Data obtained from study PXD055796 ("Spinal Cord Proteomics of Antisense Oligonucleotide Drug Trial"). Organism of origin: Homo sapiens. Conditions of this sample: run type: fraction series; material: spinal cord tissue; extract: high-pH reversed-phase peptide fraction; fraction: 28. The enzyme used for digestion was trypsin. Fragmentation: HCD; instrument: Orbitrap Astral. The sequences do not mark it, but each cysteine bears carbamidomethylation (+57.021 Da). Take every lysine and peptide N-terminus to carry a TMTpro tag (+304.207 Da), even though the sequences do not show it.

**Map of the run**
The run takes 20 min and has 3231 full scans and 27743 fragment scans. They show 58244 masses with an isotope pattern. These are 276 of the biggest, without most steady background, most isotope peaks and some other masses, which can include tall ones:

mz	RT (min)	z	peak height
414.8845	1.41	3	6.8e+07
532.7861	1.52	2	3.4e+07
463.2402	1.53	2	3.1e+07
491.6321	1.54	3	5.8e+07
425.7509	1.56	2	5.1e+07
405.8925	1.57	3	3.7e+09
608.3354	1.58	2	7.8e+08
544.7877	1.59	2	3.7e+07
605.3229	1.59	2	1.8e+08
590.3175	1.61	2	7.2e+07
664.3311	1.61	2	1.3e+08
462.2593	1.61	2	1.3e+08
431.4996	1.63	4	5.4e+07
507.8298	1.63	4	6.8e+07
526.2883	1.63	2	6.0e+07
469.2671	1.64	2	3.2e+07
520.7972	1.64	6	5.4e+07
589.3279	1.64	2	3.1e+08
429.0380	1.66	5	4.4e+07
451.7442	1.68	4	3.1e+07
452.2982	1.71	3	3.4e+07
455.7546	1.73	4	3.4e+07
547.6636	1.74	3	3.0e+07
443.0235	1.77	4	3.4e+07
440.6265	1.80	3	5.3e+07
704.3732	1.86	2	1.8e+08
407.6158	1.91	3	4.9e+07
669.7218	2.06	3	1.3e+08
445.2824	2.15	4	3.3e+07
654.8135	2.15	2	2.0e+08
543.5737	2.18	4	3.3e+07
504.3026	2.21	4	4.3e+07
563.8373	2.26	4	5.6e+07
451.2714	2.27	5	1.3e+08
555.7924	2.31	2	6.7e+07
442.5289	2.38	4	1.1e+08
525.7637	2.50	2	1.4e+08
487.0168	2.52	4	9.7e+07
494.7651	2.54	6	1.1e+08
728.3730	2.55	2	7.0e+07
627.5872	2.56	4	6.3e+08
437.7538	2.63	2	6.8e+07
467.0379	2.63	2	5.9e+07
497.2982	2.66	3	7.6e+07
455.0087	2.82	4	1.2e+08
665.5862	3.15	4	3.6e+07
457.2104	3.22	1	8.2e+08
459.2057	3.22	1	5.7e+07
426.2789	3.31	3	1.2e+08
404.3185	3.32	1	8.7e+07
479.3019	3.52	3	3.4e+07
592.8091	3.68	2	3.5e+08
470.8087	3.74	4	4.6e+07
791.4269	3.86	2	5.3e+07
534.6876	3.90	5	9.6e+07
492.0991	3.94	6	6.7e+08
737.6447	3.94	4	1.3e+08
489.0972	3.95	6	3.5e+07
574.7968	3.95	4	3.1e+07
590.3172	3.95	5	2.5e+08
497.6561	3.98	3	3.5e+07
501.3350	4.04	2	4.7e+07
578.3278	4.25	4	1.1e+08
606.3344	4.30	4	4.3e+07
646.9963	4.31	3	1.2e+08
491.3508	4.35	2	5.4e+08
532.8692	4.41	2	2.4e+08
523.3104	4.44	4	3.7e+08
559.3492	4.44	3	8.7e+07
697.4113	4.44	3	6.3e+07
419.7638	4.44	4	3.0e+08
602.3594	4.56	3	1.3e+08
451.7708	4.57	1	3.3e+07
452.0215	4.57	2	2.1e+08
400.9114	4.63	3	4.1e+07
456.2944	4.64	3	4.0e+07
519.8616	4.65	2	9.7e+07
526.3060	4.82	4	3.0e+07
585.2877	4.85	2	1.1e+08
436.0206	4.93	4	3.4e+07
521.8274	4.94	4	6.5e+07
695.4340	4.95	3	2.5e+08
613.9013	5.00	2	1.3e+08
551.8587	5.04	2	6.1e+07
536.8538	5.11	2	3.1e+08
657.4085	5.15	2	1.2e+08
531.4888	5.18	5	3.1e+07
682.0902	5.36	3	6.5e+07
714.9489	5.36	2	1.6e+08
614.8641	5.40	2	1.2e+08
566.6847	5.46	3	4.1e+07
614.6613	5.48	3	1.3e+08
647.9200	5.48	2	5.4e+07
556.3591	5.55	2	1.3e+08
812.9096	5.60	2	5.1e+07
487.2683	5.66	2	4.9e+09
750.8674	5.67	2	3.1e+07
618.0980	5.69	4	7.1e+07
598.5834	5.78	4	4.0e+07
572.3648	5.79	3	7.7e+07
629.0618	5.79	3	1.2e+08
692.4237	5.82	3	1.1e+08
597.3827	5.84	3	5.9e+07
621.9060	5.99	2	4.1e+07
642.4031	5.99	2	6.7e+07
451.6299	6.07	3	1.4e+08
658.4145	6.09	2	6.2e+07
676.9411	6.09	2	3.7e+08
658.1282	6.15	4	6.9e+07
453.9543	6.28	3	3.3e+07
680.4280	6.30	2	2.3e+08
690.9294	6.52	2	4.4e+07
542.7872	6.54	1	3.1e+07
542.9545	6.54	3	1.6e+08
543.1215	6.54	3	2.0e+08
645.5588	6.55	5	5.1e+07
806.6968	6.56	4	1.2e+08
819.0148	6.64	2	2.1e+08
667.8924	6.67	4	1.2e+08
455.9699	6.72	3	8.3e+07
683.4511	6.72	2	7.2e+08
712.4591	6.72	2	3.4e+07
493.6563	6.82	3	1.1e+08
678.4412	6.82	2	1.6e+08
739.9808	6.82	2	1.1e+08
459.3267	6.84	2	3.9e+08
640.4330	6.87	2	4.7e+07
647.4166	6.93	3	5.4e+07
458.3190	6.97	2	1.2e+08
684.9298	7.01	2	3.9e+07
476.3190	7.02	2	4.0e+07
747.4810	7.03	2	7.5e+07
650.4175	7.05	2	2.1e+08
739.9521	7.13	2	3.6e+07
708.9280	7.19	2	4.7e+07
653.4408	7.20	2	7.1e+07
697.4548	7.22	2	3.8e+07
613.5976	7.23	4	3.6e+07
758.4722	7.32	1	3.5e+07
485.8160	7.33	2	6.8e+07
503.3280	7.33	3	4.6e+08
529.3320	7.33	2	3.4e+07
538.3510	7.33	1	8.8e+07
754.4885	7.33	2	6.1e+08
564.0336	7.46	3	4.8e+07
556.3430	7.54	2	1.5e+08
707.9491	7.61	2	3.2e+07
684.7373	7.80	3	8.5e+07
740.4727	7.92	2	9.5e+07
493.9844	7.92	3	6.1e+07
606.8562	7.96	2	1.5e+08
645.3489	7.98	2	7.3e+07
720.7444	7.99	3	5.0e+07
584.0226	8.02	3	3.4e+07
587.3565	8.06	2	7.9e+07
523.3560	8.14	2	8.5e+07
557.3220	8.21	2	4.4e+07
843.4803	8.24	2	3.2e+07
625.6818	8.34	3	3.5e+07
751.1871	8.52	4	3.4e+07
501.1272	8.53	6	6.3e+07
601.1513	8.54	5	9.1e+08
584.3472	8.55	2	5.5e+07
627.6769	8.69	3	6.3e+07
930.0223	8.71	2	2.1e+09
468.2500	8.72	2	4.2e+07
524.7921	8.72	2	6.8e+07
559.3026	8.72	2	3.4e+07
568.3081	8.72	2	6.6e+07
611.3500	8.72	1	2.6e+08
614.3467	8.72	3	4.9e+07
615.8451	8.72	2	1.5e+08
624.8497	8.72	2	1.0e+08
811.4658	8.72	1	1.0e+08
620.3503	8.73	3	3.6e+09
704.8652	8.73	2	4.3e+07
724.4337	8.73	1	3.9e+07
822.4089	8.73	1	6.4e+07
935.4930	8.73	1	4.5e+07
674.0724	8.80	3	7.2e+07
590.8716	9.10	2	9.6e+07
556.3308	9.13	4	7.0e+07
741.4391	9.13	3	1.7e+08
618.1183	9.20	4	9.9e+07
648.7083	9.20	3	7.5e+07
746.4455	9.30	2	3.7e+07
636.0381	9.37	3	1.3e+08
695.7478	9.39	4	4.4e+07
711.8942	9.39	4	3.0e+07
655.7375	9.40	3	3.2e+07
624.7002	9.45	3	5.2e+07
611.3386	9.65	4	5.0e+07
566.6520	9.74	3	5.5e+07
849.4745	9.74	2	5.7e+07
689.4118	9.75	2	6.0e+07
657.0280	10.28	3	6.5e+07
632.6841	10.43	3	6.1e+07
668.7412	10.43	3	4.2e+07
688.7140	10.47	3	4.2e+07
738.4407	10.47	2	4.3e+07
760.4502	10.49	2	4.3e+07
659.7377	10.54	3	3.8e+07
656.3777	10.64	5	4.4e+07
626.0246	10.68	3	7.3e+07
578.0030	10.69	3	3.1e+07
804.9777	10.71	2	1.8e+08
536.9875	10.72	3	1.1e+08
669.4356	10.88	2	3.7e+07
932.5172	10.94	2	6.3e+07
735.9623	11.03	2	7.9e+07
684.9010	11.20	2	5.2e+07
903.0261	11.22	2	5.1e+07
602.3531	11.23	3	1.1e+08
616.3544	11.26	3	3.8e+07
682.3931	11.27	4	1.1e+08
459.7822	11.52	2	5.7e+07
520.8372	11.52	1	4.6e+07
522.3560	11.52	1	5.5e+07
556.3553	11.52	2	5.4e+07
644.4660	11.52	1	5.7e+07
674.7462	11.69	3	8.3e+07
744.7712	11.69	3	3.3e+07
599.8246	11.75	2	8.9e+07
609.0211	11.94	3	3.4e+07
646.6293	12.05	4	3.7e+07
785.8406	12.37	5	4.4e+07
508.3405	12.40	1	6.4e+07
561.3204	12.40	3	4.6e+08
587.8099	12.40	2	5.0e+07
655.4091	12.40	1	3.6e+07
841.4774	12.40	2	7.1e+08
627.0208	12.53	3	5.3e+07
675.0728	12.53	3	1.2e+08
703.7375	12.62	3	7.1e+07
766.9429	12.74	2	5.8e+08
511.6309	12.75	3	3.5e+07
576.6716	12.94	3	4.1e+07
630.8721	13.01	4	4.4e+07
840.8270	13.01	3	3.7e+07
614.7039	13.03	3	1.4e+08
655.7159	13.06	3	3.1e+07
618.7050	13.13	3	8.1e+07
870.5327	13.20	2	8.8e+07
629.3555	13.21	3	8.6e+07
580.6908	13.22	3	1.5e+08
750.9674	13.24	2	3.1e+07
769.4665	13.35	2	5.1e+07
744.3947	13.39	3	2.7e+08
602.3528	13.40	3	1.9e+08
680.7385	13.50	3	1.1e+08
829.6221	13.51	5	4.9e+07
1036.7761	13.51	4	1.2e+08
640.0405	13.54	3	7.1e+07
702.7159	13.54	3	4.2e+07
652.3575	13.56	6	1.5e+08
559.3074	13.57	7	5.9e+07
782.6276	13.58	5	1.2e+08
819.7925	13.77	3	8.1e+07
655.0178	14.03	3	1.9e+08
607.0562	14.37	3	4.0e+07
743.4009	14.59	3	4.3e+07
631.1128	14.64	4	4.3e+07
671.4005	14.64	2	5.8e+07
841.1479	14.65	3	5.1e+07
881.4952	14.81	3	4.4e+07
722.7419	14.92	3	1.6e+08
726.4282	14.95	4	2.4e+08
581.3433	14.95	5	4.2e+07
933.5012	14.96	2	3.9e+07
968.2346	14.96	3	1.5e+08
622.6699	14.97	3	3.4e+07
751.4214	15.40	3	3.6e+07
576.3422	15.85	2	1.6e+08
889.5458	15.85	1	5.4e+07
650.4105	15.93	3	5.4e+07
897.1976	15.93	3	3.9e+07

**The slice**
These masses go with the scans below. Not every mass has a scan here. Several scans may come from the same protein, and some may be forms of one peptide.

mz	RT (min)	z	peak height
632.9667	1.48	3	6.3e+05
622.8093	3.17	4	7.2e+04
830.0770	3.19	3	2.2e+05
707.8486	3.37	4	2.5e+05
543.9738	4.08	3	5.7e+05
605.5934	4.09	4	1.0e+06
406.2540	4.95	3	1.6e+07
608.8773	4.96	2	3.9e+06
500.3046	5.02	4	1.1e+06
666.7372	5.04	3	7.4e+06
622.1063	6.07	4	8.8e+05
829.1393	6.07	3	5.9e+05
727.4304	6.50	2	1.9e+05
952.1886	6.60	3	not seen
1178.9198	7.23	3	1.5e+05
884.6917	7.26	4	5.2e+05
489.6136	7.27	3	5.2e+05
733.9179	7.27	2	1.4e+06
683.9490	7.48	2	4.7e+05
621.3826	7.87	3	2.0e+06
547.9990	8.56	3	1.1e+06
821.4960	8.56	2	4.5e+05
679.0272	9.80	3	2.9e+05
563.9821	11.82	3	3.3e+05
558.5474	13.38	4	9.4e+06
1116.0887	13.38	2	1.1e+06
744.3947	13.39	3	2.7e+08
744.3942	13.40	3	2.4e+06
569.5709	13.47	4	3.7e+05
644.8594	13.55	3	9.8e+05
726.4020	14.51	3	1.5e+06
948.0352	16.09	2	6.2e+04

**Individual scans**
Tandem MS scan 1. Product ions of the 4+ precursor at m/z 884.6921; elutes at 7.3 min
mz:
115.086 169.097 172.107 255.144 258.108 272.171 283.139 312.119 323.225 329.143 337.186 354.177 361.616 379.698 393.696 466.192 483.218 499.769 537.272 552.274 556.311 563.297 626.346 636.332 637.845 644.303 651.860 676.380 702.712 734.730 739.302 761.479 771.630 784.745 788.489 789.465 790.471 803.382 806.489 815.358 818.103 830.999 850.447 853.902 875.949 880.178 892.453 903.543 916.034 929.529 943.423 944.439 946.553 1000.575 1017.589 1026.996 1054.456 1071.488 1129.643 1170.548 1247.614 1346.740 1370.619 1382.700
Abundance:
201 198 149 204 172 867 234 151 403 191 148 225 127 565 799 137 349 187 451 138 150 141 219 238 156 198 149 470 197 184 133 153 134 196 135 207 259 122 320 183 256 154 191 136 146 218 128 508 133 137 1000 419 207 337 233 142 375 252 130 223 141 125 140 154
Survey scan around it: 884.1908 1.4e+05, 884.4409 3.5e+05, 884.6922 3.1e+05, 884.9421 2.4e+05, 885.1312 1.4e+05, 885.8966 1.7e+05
First choice: EELLRAQ[+0.9840]EAPGQAEPPAAAEVQGAGNENEPR at M+2
Conf.: 80%
Runners-up: EELLRAQEAPGQ[+0.9840]AEPPAAAEVQGAGNENEPR at M+2 (5%)
Protein: Na(+)/H(+) exchange regulatory cofactor NHE-RF1 (NHERF1, O14745)
Annotated peaks (top candidate): 255.14 y2-NH3+, 272.17 y2+, 283.14 internal PGQ, 329.14 internal QAE, 337.19 internal PPAA, 354.18 internal APGQ, 483.22 internal PGQAE, 563.30 b2+, 637.85 b8++, 644.30 y5+, 676.38 b3+, 789.47 b4+, 790.47 b4+ M+1, 815.36 y7+, 853.90 y17++, 943.42 y9+, 1054.46 y10-NH3+, 1071.49 y10+, 1170.55 y11+, 1370.62 y13+

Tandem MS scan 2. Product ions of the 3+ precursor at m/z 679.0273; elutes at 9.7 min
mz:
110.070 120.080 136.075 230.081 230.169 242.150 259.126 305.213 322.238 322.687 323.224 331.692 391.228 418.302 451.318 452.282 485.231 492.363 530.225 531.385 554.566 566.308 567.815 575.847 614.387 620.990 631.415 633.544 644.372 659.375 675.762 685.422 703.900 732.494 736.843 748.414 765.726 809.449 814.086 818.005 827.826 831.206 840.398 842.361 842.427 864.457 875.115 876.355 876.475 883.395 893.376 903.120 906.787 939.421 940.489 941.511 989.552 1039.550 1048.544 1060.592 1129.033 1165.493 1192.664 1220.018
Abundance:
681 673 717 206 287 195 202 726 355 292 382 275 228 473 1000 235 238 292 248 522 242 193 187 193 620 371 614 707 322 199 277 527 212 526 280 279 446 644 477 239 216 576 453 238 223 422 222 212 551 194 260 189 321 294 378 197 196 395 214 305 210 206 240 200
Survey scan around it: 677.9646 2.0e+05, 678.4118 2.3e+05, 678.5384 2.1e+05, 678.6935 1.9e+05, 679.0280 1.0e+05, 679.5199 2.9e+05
First choice: GVNSFMVYM[+15.9949]AYK at M+1
Conf.: 99%
Runners-up: none in contention
Protein: Dihydropyrimidinase-related protein 3 (DPYSL3, Q14195)
Annotated peaks: 120.08 imm F, 136.08 imm Y, 305.21 tag ion, 451.32 y1+, 614.39 y2+, 644.37 b4-H2O+, 685.42 y3+, 809.45 b5+, 940.49 b6+, 1039.55 b7+

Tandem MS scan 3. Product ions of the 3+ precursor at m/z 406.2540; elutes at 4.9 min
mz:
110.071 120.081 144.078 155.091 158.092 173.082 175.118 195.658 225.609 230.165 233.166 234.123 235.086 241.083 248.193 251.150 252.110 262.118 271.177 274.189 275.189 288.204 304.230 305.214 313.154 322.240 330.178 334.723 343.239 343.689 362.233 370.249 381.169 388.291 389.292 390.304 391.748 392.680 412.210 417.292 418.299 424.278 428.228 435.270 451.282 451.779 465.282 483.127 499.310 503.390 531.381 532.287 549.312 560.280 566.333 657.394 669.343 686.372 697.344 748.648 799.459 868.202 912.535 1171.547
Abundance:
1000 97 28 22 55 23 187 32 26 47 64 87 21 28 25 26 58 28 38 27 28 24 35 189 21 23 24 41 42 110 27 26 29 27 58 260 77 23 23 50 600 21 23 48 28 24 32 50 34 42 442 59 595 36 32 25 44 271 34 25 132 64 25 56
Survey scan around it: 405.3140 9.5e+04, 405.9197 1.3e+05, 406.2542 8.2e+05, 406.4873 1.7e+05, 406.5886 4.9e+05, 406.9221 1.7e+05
First choice: IIHNFIR
Conf.: 99%
Runners-up: none in contention
Protein: LanC-like protein 2 (LANCL2, Q9NS86)
Annotated peaks: 110.07 imm H, 120.08 imm F, 158.09 y1-NH3+, 175.12 y1+, 234.12 internal NF-CO, 251.15 internal IH, 252.11 internal HN, 262.12 internal NF, 271.18 y2-NH3+, 288.20 y2+, 305.21 tag ion, 334.72 b3++, 343.69 y5++, 390.30 a1+, 391.75 b4++, 418.30 b1+, 435.27 y3+, 465.28 b5++, 503.39 a2+, 531.38 b2+, 532.29 y4-NH3+, 549.31 y4+, 669.34 y5-NH3+, 686.37 y5+, 799.46 y6+, 912.54 b5-NH3+

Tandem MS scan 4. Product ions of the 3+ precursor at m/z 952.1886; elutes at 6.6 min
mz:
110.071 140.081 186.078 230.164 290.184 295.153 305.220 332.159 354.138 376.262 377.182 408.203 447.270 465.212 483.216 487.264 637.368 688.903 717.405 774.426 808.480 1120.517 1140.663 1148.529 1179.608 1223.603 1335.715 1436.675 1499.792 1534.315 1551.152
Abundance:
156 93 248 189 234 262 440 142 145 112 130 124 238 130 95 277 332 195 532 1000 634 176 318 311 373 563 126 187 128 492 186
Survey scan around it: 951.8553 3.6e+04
First choice: unidentified

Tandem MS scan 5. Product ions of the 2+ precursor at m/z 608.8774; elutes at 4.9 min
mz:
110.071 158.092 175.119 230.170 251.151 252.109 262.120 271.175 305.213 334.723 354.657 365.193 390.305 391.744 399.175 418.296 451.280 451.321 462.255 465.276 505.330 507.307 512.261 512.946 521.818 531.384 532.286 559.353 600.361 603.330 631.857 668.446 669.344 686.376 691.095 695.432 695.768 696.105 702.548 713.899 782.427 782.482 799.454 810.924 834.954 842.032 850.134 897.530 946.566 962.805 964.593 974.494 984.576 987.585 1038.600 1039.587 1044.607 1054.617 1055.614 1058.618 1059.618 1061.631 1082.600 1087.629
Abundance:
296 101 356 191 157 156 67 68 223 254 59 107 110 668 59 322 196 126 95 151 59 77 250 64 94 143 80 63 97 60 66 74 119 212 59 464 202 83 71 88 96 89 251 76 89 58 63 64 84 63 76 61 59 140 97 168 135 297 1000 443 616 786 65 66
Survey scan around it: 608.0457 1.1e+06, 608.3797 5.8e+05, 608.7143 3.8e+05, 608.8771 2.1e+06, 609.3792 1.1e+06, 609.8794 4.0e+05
Same neutral mass as scan 3, at another charge and at about the same time. Recurring here: that scan's b1+, b2+, b4++, b5++, y1+, y5+ and y6+.
First choice: IIHNFIR
Conf.: 98%
Runners-up: none in contention
Protein: LanC-like protein 2 (LANCL2, Q9NS86)
Annotated peaks: 110.07 imm H, 158.09 y1-NH3+, 175.12 y1+, 271.18 y2-NH3+, 305.21 tag ion, 365.19 internal IHN, 390.31 a1+, 391.74 b4++, 399.18 internal HNF, 418.30 b1+, 465.28 b5++, 512.26 internal IHNF, 521.82 b6++, 531.38 b2+, 532.29 y4-NH3+, 600.36 p-NH3++, 668.45 b3+, 669.34 y5-NH3+, 686.38 y5+, 782.43 y6-NH3+, 782.48 b4+, 799.45 y6+

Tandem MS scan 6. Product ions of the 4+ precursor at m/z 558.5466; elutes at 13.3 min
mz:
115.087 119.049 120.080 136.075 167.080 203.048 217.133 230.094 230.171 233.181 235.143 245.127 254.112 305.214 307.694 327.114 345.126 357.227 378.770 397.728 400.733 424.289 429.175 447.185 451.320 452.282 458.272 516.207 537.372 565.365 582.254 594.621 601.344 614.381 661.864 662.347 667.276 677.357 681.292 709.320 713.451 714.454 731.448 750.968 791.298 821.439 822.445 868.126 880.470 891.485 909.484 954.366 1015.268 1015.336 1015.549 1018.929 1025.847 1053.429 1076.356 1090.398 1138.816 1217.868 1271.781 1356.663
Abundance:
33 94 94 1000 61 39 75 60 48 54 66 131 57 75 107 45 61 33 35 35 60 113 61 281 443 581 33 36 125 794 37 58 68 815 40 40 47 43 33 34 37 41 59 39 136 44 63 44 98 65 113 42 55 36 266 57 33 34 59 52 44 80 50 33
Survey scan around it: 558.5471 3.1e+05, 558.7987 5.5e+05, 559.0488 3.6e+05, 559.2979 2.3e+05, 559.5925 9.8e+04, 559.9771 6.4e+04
First choice: FIPCSPFSDYVYK
Conf.: 99%
Runners-up: none in contention
Protein: Dihydropyrimidinase-related protein 3 (DPYSL3, Q14195)
Annotated peaks: 120.08 imm F, 136.08 imm Y, 217.13 internal PF-CO, 245.13 internal PF, 305.21 tag ion, 307.69 y2++, 357.23 y3++, 424.29 a1+, 447.19 internal PFSD, 451.32 y1+, 452.28 b1+, 537.37 a2+, 565.37 b2+, 614.38 y2+, 709.32 internal PFSDYV, 713.45 y3+, 822.45 b4+, 909.48 b5+

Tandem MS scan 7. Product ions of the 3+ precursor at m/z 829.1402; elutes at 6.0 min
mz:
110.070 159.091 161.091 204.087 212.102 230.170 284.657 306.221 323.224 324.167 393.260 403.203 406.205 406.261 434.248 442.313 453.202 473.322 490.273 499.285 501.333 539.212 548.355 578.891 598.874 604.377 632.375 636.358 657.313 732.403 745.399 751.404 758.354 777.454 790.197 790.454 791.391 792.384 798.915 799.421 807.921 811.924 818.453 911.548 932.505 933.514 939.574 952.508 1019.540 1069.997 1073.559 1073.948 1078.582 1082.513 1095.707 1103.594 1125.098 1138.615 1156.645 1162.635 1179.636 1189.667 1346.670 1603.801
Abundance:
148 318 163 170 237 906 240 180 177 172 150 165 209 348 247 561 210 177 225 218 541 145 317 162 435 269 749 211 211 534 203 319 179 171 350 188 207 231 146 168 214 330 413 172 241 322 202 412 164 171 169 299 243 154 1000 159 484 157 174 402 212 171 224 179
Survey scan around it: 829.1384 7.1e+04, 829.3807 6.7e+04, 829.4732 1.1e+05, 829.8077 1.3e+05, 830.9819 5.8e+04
First choice: PVMWNSAAQTPDKK
Conf.: 99%
Runners-up: none in contention
Protein: Raftlin-2 (RFTN2, Q52LD8)
Annotated peaks: 159.09 imm W, 442.31 y2++, 501.33 b2+, 548.36 y4++, 598.87 y5++, 604.38 a3+, 632.38 b3+, 777.45 y9++, 790.45 a4+, 818.45 b4+, 932.51 b5+, 1019.54 b6+, 1073.56 b7-NH3+, 1095.71 y4+

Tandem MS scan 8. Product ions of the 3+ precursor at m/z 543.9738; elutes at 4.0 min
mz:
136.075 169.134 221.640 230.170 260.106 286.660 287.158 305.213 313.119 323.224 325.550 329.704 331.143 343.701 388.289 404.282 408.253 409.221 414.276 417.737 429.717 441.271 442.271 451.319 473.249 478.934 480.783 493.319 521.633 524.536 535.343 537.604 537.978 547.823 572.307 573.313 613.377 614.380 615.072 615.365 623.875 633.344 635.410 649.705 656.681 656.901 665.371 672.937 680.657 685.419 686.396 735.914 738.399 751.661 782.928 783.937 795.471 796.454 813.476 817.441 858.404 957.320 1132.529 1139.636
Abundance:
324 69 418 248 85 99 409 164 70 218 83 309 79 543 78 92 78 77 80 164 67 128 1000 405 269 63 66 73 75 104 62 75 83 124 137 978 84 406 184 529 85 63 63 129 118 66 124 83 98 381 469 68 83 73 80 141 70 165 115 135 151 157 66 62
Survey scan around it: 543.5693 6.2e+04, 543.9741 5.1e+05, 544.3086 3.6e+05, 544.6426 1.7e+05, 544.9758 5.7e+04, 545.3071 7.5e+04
First choice: HMLMQAYK
Conf.: 99%
Runners-up: none in contention
Protein: LanC-like protein 2 (LANCL2, Q9NS86)
Annotated peaks: 136.08 imm Y, 221.64 b1++, 260.11 internal MQ, 287.16 b2++, 305.21 tag ion, 331.14 internal MQA, 343.70 b3++, 409.22 b4++, 414.28 a1+, 442.27 b1+, 451.32 y1+, 473.25 b5++, 573.31 b2+, 614.38 y2+, 685.42 y3+, 686.40 b3+, 795.47 y4-H2O+, 796.45 y4-NH3+, 813.48 y4+, 817.44 b4+

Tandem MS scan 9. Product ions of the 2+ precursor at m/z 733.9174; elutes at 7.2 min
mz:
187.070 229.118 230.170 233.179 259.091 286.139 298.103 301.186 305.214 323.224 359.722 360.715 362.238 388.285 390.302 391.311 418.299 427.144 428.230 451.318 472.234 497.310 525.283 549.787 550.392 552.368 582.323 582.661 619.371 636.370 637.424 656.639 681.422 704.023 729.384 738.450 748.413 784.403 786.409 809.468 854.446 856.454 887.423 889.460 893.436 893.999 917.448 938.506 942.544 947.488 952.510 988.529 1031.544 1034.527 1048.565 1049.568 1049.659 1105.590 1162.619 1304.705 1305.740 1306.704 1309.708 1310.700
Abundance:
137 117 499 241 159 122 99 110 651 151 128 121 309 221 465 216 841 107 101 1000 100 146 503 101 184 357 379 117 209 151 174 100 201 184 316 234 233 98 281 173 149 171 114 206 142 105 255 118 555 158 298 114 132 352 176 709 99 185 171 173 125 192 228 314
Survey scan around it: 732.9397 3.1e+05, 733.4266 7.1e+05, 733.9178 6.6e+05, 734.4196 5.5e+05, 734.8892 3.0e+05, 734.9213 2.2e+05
First choice: GYGFGMVK
Conf.: 99%
Runners-up: none in contention
Protein: Non-selective voltage-gated ion channel VDAC3 (VDAC3, Q9Y277)
Annotated peaks: 305.21 tag ion, 362.24 b1+, 451.32 y1+, 497.31 a2+, 550.39 y2+, 582.32 b3+, 681.42 y3+, 729.38 b4+, 738.45 y4+, 786.41 b5+, 889.46 a6+, 917.45 b6+, 942.54 y6+, 1105.59 y7+

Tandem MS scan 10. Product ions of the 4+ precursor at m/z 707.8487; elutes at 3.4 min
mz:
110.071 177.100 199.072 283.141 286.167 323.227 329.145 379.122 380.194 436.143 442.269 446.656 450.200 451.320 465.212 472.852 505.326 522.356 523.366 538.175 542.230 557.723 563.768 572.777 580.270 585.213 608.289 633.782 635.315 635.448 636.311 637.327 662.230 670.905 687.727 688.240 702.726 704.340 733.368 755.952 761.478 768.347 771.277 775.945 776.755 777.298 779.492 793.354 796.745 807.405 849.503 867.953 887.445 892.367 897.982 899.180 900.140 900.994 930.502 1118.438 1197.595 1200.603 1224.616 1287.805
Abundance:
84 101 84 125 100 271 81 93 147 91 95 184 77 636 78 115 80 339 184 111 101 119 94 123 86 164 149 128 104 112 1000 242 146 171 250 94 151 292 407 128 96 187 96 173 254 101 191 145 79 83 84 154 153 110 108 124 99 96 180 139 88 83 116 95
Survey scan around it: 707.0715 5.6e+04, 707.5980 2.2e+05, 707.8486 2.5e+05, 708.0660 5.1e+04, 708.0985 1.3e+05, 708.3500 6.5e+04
First choice: SEDPPGQEAGSEEEGSSASGLAK at M+1
Conf.: 90%
Runners-up: none in contention
Protein: Clustered mitochondria protein homolog (CLUH, O75153)
Annotated peaks: 283.14 internal PGQ, 329.15 internal QEA, 380.19 internal PPGQ, 451.32 y1+, 505.33 y2-NH3+, 522.36 y2+, 580.27 internal PPGQEA, 635.45 y3+, 636.31 b3+, 733.37 b4+, 761.48 y5-H2O+, 779.49 y5+, 887.45 b6+

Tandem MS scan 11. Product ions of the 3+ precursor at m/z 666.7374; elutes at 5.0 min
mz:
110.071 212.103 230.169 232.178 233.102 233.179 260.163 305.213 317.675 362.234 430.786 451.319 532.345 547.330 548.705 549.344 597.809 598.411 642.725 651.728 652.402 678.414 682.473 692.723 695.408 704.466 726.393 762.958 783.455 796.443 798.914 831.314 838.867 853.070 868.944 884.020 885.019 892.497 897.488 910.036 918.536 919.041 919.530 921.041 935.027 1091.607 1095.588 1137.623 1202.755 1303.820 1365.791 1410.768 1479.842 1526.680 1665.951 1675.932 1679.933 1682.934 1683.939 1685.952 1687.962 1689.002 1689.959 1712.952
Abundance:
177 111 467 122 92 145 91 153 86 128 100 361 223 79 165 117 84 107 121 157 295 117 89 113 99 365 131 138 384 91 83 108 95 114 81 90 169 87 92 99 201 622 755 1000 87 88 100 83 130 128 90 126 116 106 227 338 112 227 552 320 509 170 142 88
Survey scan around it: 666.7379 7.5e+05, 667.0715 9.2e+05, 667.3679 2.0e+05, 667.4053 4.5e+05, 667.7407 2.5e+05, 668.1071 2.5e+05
First choice: GLGYTQTLRPGVK
Conf.: 99%
Runners-up: none in contention
Protein: Non-selective voltage-gated ion channel VDAC3 (VDAC3, Q9Y277)
Annotated peaks: 305.21 tag ion, 362.23 b1+, 430.79 y5++, 451.32 y1+, 532.35 b3+, 652.40 y9++, 695.41 b4+, 704.47 y4+, 796.44 b5+, 1202.76 y8+, 1303.82 y9+

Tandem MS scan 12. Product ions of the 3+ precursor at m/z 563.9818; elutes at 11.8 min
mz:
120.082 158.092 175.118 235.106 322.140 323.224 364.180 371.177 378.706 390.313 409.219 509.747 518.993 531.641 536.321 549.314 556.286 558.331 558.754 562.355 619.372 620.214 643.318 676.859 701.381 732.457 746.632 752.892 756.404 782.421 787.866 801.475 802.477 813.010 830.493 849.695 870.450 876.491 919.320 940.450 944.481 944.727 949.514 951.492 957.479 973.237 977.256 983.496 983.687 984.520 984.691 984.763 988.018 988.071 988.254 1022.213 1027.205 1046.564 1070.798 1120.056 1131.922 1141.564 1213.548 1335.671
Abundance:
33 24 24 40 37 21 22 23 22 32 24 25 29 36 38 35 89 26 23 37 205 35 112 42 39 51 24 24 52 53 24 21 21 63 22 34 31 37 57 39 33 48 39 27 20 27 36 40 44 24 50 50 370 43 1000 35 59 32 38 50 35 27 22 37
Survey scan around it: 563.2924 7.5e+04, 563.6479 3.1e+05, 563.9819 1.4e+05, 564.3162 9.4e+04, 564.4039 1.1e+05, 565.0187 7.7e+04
First choice: ISGGLSNLSFSFR at M+1
Conf.: 99%
Runners-up: none in contention
Protein: Methionine synthase (MTR, Q99707)
Annotated peaks: 120.08 imm F, 158.09 y1-NH3+, 175.12 y1+, 322.14 internal SFS, 378.71 y6++, 409.22 y3+, 556.29 y4+, 562.36 b3+, 619.37 b4+, 643.32 y5+, 732.46 b5+, 756.40 y6+, 801.48 b6-H2O+, 802.48 b6-H2O+ M+1, 870.45 y7+, 940.45 y8-NH3+, 957.48 y8+

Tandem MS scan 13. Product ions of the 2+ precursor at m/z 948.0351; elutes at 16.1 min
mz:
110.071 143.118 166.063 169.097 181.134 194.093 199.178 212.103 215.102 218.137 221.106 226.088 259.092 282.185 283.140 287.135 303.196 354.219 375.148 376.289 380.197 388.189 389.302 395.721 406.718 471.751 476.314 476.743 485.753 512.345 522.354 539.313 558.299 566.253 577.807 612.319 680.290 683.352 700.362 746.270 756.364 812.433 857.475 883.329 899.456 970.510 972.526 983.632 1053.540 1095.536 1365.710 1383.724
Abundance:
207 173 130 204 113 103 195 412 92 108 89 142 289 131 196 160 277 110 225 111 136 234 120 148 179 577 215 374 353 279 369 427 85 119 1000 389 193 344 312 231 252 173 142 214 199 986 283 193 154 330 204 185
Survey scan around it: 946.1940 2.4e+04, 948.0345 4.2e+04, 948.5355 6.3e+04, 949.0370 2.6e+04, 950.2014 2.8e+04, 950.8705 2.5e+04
First choice: YAICSALAASALPALV
Conf.: 70%
Runners-up: other (30%)
Protein: Large ribosomal subunit protein uL4 (RPL4, P36578), if the peptide is right
Annotated peaks: 512.35 y5+, 539.31 b2+, 812.43 b4+, 899.46 b5+, 970.51 b6+, 1365.71 b11-H2O+, 1383.72 b11+

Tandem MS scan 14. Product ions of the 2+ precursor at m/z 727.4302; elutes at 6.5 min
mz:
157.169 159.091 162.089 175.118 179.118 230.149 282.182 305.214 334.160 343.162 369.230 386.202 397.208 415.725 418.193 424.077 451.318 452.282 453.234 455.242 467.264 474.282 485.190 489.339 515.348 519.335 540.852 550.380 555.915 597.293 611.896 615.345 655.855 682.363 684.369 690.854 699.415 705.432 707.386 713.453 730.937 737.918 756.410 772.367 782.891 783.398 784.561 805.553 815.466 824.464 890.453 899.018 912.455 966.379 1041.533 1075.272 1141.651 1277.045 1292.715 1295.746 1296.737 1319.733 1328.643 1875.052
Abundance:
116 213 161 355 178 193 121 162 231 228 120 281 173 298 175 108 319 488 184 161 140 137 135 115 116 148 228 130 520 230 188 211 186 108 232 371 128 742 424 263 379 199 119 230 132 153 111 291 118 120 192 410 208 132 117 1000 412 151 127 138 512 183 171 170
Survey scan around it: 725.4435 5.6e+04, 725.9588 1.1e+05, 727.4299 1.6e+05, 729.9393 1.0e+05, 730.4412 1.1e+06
First choice: FYSTSLK
Conf.: 90%
Runners-up: none in contention
Protein: Immunoglobulin heavy variable 2-70D (IGHV2-70D, A0A0C4DH43)
Annotated peaks: 305.21 tag ion, 451.32 y1+, 452.28 b1+, 615.35 b2+, 684.37 b3-H2O+, 890.45 b5+

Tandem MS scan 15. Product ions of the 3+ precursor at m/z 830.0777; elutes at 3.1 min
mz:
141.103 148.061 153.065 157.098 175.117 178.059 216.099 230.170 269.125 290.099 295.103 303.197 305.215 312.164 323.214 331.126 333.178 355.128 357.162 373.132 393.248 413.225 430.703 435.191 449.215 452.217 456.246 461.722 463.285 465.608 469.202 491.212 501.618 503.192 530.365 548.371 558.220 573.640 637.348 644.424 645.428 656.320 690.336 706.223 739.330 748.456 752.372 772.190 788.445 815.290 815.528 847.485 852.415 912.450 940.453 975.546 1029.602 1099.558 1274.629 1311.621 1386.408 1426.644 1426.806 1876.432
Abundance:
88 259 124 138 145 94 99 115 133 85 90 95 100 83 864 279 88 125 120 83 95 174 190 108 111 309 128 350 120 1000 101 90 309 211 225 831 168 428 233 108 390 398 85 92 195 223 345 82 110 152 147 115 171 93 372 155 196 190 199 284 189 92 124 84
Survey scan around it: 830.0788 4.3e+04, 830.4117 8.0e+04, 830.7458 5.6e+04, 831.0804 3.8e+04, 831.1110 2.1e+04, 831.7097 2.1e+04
First choice: SASSDTSEELN[+0.9840]SQDSPPK
Conf.: 90%
Runners-up: none in contention
Protein: Na(+)/H(+) exchange regulatory cofactor NHE-RF1 (NHERF1, O14745)
Annotated peaks: 290.10 internal SSD, 305.22 tag ion, 323.21 y3++, 331.13 internal N[+0.9840]SQ, 463.29 b2+, 530.37 y2-H2O+, 548.37 y2+, 637.35 b4+, 645.43 y3+, 752.37 b5+, 847.49 y5+, 940.45 b7+, 975.55 y6+, 1311.62 b10+, 1426.64 b11+

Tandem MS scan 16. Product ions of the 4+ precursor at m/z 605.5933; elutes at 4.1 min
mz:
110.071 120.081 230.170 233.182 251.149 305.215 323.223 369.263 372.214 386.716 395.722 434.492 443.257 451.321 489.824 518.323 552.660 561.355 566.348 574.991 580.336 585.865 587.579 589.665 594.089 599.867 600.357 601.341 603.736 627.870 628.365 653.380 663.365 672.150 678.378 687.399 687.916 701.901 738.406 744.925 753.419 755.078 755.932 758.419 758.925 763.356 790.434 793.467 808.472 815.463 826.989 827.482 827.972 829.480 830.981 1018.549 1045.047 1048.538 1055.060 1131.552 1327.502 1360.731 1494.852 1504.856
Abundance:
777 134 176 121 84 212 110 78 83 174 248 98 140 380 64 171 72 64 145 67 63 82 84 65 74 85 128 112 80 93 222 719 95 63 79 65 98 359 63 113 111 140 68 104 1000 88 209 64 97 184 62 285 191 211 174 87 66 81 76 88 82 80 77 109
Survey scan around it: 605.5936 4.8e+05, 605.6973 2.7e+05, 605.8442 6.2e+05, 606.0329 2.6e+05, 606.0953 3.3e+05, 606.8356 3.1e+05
First choice: KGPSGYGFNLHSDK
Conf.: 99%
Runners-up: none in contention
Protein: Na(+)/H(+) exchange regulatory cofactor NHE-RF1 (NHERF1, O14745)
Annotated peaks: 110.07 imm H, 120.08 imm F, 251.15 internal LH, 305.22 tag ion, 369.26 b1++, 386.72 y4-H2O++, 395.72 y4++, 443.26 y5-H2O++, 451.32 y1+, 518.32 b5++, 566.35 y2+, 589.67 b11+++, 599.87 b6++, 601.34 p-NH3++++, 628.37 b7++, 653.38 y3+, 701.90 b8++, 758.93 b9++, 790.43 y4+, 815.46 b10++

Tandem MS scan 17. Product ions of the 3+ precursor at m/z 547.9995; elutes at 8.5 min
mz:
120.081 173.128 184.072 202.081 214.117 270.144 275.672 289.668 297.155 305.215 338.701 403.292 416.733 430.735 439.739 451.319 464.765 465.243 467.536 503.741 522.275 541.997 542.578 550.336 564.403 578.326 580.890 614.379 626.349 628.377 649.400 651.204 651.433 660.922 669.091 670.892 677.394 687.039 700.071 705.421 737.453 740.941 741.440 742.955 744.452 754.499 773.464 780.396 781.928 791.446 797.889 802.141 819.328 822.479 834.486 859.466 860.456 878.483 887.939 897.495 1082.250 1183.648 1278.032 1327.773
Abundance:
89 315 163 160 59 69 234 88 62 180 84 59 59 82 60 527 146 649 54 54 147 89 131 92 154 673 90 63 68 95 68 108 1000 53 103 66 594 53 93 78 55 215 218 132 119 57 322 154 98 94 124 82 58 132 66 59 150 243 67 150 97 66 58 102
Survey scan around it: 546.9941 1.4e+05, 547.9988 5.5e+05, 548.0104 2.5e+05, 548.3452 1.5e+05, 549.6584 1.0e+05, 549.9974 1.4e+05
First choice: CIVNSISLK
Conf.: 99%
Runners-up: none in contention
Protein: Methionine synthase (MTR, Q99707)
Annotated peaks: 184.07 internal NS-H2O, 202.08 internal NS, 214.12 internal VN, 305.22 tag ion, 451.32 y1+, 465.24 b1+, 542.00 p-H2O+++, 550.34 a2+, 564.40 y2+, 578.33 b2+, 649.40 a3+, 651.43 y3+, 677.39 b3+, 791.45 b4+, 860.46 b5-H2O+

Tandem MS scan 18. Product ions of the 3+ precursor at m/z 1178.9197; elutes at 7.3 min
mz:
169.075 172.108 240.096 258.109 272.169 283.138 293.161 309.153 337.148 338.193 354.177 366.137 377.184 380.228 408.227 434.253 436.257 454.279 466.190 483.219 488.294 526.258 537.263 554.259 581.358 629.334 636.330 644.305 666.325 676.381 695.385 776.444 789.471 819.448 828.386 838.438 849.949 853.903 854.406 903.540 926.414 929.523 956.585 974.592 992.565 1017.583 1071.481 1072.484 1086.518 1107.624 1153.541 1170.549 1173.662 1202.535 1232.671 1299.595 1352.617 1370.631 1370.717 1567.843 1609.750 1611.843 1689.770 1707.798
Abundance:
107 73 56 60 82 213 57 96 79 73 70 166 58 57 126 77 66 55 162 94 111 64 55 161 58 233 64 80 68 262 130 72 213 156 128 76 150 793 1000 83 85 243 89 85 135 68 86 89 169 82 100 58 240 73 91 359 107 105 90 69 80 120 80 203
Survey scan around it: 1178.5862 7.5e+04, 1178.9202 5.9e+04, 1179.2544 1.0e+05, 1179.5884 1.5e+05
First choice: EELLRAQEAPGQ[+0.9840]AEPPAAAEVQGAGNENEPR at M+1
Conf.: 50%
Runners-up: EELLRAQ[+0.9840]EAPGQAEPPAAAEVQGAGNENEPR at M+1 (40%)
Protein: Na(+)/H(+) exchange regulatory cofactor NHE-RF1 (NHERF1, O14745)
Annotated peaks (top candidate): 258.11 internal GQ[+0.9840]A, 272.17 y2+, 434.25 b1+, 537.26 internal PPAAAE, 644.31 y5+, 676.38 b3+, 789.47 b4+, 849.95 b13++, 853.90 y17++, 854.41 y17++ M+1, 926.41 y9-NH3+, 1071.48 y10+, 1072.48 y10+ M+1, 1086.52 y22-H2O++, 1153.54 y11-NH3+, 1170.55 y11+, 1299.60 y12+, 1352.62 y13-H2O+, 1370.63 y13+, 1609.75 y16+, 1689.77 y17-NH3+

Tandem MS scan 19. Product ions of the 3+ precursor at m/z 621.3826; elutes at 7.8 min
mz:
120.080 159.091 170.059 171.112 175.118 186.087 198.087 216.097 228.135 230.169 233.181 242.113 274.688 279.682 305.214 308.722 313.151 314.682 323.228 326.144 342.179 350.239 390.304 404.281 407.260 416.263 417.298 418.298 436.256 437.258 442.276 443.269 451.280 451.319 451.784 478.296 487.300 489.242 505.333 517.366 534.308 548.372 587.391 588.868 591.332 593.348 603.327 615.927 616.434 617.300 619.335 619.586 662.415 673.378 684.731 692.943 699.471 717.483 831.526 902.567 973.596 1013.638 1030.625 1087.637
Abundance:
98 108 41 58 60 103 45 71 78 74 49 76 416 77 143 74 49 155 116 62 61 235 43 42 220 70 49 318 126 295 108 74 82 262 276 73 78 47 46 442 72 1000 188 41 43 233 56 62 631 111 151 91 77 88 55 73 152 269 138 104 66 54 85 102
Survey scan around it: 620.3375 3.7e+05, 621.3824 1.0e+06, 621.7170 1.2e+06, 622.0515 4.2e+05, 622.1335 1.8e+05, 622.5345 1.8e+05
First choice: LVVTNAAGGLNPK
Conf.: 99%
Runners-up: none in contention
Protein: Purine nucleoside phosphorylase (PNP, P00491)
Annotated peaks: 171.11 internal GL, 186.09 internal NA, 198.09 internal TN-H2O, 216.10 internal TN, 228.14 internal LN, 274.69 y2++, 305.21 tag ion, 342.18 internal GGLN, 390.30 a1+, 418.30 b1+, 451.32 y1+, 517.37 b2+, 548.37 y2+, 616.43 b3+, 662.42 y3+, 699.47 b4-H2O+, 717.48 b4+, 831.53 b5+, 902.57 b6+, 973.60 b7+, 1030.63 b8+, 1087.64 b9+

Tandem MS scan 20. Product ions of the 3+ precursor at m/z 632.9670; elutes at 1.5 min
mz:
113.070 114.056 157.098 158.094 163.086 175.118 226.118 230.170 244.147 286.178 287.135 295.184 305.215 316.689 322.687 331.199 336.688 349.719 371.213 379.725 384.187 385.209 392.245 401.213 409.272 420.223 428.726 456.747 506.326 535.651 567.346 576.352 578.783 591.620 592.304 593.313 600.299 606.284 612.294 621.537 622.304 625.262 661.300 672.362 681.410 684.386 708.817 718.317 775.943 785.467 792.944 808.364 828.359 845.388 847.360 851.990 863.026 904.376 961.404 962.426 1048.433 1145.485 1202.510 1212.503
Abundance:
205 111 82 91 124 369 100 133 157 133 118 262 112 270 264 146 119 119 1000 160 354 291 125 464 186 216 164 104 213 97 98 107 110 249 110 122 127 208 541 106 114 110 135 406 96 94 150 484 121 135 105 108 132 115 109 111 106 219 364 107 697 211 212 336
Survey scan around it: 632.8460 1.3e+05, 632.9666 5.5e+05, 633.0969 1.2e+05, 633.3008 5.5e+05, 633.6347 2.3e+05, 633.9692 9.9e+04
First choice: SRM[+15.9949]GPSGGEGMEPER
Conf.: 99%
Runners-up: none in contention
Protein: LIM and SH3 domain protein 1 (LASP1, Q14847)
Annotated peaks: 158.09 y1-NH3+, 175.12 y1+, 287.14 y2-NH3+, 305.22 tag ion, 384.19 y3-NH3+, 392.25 b1+, 401.21 y3+, 661.30 y5+, 718.32 y6+, 847.36 y7+, 904.38 y8+, 961.40 y9+, 1048.43 y10+, 1145.49 y11+, 1202.51 y12+

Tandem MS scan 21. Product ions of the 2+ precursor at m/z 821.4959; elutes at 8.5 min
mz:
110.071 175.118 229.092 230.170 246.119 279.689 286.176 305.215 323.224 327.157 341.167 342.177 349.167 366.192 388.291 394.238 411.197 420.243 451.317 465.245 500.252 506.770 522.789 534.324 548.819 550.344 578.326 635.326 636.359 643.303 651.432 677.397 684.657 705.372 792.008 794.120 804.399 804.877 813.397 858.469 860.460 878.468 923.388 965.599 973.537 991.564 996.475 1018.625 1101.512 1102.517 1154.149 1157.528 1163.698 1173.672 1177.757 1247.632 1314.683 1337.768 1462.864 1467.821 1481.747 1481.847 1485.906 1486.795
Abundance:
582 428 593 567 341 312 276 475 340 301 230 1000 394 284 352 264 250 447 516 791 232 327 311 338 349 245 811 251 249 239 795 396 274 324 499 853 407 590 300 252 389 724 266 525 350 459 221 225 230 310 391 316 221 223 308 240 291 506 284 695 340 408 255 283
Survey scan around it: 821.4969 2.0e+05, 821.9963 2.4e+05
The same neutral mass as scan 17, at another charge and at about the same time. The peaks in common include that scan's b1+, b2+, b3+, y1+ and y3+.
First choice: CIVNSISLK
Conf.: 99%
Runners-up: none in contention
Protein: Methionine synthase (MTR, Q99707)
Annotated peaks: 305.22 tag ion, 451.32 y1+, 465.25 b1+, 550.34 a2+, 578.33 b2+, 651.43 y3+, 677.40 b3+, 860.46 b5-H2O+, 878.47 b5+, 965.60 y6+, 973.54 b6-H2O+, 991.56 b6+, 1173.67 b8-H2O+, 1177.76 y8+

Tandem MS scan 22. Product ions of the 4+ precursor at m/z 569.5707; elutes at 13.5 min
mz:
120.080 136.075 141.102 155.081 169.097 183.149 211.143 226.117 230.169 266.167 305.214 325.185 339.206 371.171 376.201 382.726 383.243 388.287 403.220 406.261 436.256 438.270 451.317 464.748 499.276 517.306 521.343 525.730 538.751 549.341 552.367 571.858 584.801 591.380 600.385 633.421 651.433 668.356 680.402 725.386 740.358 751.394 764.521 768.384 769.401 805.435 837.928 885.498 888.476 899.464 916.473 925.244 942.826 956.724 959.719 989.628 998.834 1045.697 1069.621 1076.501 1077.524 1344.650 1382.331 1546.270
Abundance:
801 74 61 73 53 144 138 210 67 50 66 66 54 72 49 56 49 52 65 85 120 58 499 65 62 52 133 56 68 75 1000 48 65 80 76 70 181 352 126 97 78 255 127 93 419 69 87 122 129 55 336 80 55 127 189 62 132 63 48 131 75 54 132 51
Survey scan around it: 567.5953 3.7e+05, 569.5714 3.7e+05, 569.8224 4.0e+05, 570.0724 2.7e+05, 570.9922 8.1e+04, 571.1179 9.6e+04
First choice: TFDTFCPLGPALVTK
Conf.: 99%
Runners-up: none in contention
Protein: Oxaloacetate tautomerase FAHD2A, mitochondrial (FAHD2A, Q96GK7) (or a close relative)
Annotated peaks: 120.08 imm F, 141.10 internal PA-CO, 155.08 internal GP, 169.10 internal PA, 183.15 internal PL-CO, 211.14 internal PL, 226.12 internal GPA, 305.21 tag ion, 371.17 internal CPL, 406.26 b1+, 436.26 internal PLGPA, 451.32 y1+, 549.34 internal PLGPAL, 552.37 y2+, 591.38 y9-H2O++, 600.39 y9++, 633.42 y3-H2O+, 651.43 y3+, 668.36 b3+, 680.40 y10++, 751.39 b4-H2O+, 764.52 y4+, 769.40 b4+, 888.48 a5+, 916.47 b5+, 989.63 y7+, 1076.50 b6+

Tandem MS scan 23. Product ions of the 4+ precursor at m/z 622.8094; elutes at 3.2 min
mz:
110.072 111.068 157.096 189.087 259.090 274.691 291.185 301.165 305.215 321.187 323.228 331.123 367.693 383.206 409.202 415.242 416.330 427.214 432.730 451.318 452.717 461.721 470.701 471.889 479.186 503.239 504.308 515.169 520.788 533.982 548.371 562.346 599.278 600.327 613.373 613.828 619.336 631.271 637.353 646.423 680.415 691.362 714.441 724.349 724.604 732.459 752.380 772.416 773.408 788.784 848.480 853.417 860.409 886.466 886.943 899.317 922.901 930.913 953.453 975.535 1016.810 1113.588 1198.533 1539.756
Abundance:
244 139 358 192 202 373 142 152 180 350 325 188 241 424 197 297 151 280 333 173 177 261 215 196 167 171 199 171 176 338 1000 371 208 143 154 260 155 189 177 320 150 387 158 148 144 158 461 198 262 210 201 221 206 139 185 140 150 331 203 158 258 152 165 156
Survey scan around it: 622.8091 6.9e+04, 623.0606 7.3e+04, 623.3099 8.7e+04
The same neutral mass as scan 15, at another charge and at about the same time. Recurring here: that scan's b4+, b5+, y2+ and y6+.
First choice: SASSDTSEELN[+0.9840]SQDSPPK
Conf.: 65%
Runners-up: SASSDTSEELNSQ[+0.9840]DSPPK (15%); other (20%)
Protein: Na(+)/H(+) exchange regulatory cofactor NHE-RF1 (NHERF1, O14745), if the peptide is right
Annotated peaks (top candidate): 274.69 y2++, 305.22 tag ion, 331.12 internal N[+0.9840]SQ, 415.24 y5-H2O++, 451.32 y1+, 548.37 y2+, 619.34 b4-H2O+, 637.35 b4+, 714.44 y4-H2O+, 732.46 y4+, 752.38 b5+, 853.42 b6+, 860.41 y13-NH3++, 975.54 y6+, 1198.53 b9+

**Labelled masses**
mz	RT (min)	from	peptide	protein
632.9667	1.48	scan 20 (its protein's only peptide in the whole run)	SRM[+15.9949]GPSGGEGMEPER	LASP1 (rests on one peptide)
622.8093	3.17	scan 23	SASSDTSEELN[+0.9840]SQDSPPK (uncertain)	NHERF1, if the peptide is right
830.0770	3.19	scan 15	SASSDTSEELN[+0.9840]SQDSPPK	NHERF1
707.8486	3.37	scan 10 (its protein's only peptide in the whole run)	SEDPPGQEAGSEEEGSSASGLAK at M+1	CLUH (rests on one peptide)
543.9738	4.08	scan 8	HMLMQAYK	LANCL2
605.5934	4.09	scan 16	KGPSGYGFNLHSDK	NHERF1
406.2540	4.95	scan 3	IIHNFIR	LANCL2
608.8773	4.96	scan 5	IIHNFIR	LANCL2
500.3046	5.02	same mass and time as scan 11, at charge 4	GLGYTQTLRPGVK	VDAC3
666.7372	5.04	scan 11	GLGYTQTLRPGVK	VDAC3
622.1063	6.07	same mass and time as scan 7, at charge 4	PVMWNSAAQTPDKK	RFTN2
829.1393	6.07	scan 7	PVMWNSAAQTPDKK	RFTN2
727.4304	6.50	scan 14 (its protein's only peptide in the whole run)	FYSTSLK	IGHV2-70D (rests on one peptide)
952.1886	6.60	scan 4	unlabelled	-
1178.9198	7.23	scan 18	EELLRAQEAPGQ[+0.9840]AEPPAAAEVQGAGNENEPR at M+1 (uncertain)	NHERF1
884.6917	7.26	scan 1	EELLRAQ[+0.9840]EAPGQAEPPAAAEVQGAGNENEPR at M+2 (uncertain)	NHERF1
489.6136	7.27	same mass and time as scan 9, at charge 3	GYGFGMVK	VDAC3
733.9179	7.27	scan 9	GYGFGMVK	VDAC3
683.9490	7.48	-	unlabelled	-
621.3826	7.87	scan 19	LVVTNAAGGLNPK	PNP
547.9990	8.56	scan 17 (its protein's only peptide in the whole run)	CIVNSISLK	MTR (rests on one peptide)
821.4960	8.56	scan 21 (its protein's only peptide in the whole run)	CIVNSISLK	MTR (rests on one peptide)
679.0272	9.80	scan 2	GVNSFMVYM[+15.9949]AYK at M+1	DPYSL3
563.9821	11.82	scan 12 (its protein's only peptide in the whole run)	ISGGLSNLSFSFR at M+1	MTR (rests on one peptide)
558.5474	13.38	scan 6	FIPCSPFSDYVYK	DPYSL3
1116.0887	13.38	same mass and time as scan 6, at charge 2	FIPCSPFSDYVYK	DPYSL3
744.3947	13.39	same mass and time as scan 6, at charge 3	FIPCSPFSDYVYK	DPYSL3
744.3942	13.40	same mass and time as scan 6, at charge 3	FIPCSPFSDYVYK	DPYSL3
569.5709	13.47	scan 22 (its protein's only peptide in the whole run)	TFDTFCPLGPALVTK	FAHD2A (or a close relative) (rests on one peptide)
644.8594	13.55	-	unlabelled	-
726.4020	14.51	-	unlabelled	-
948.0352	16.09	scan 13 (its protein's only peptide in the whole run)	YAICSALAASALPALV (uncertain)	RPL4, if the peptide is right (rests on one peptide)

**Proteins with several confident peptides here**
- Scans 1, 15, 16 and 18: 3 peptides of Na(+)/H(+) exchange regulatory cofactor NHE-RF1 (NHERF1, O14745). These scans cover residues 108-138, 159-172 and 288-305 of its 358 residues. Scan 23 may belong here too.
- Scans 2 and 6: 2 peptides of Dihydropyrimidinase-related protein 3 (DPYSL3, Q14195). These scans cover residues 160-171 and 468-480 of its 570 residues.
- Scans 3, 5 and 8: 2 peptides of LanC-like protein 2 (LANCL2, Q9NS86). These scans cover residues 69-75 and 329-336 of its 450 residues.
- Scans 9 and 11: 2 peptides of Non-selective voltage-gated ion channel VDAC3 (VDAC3, Q9Y277). These scans cover residues 21-28 and 244-256 of its 283 residues.
- Scans 12, 17 and 21: 2 peptides of Methionine synthase (MTR, Q99707). These scans cover residues 467-475 and 573-585 of its 1265 residues.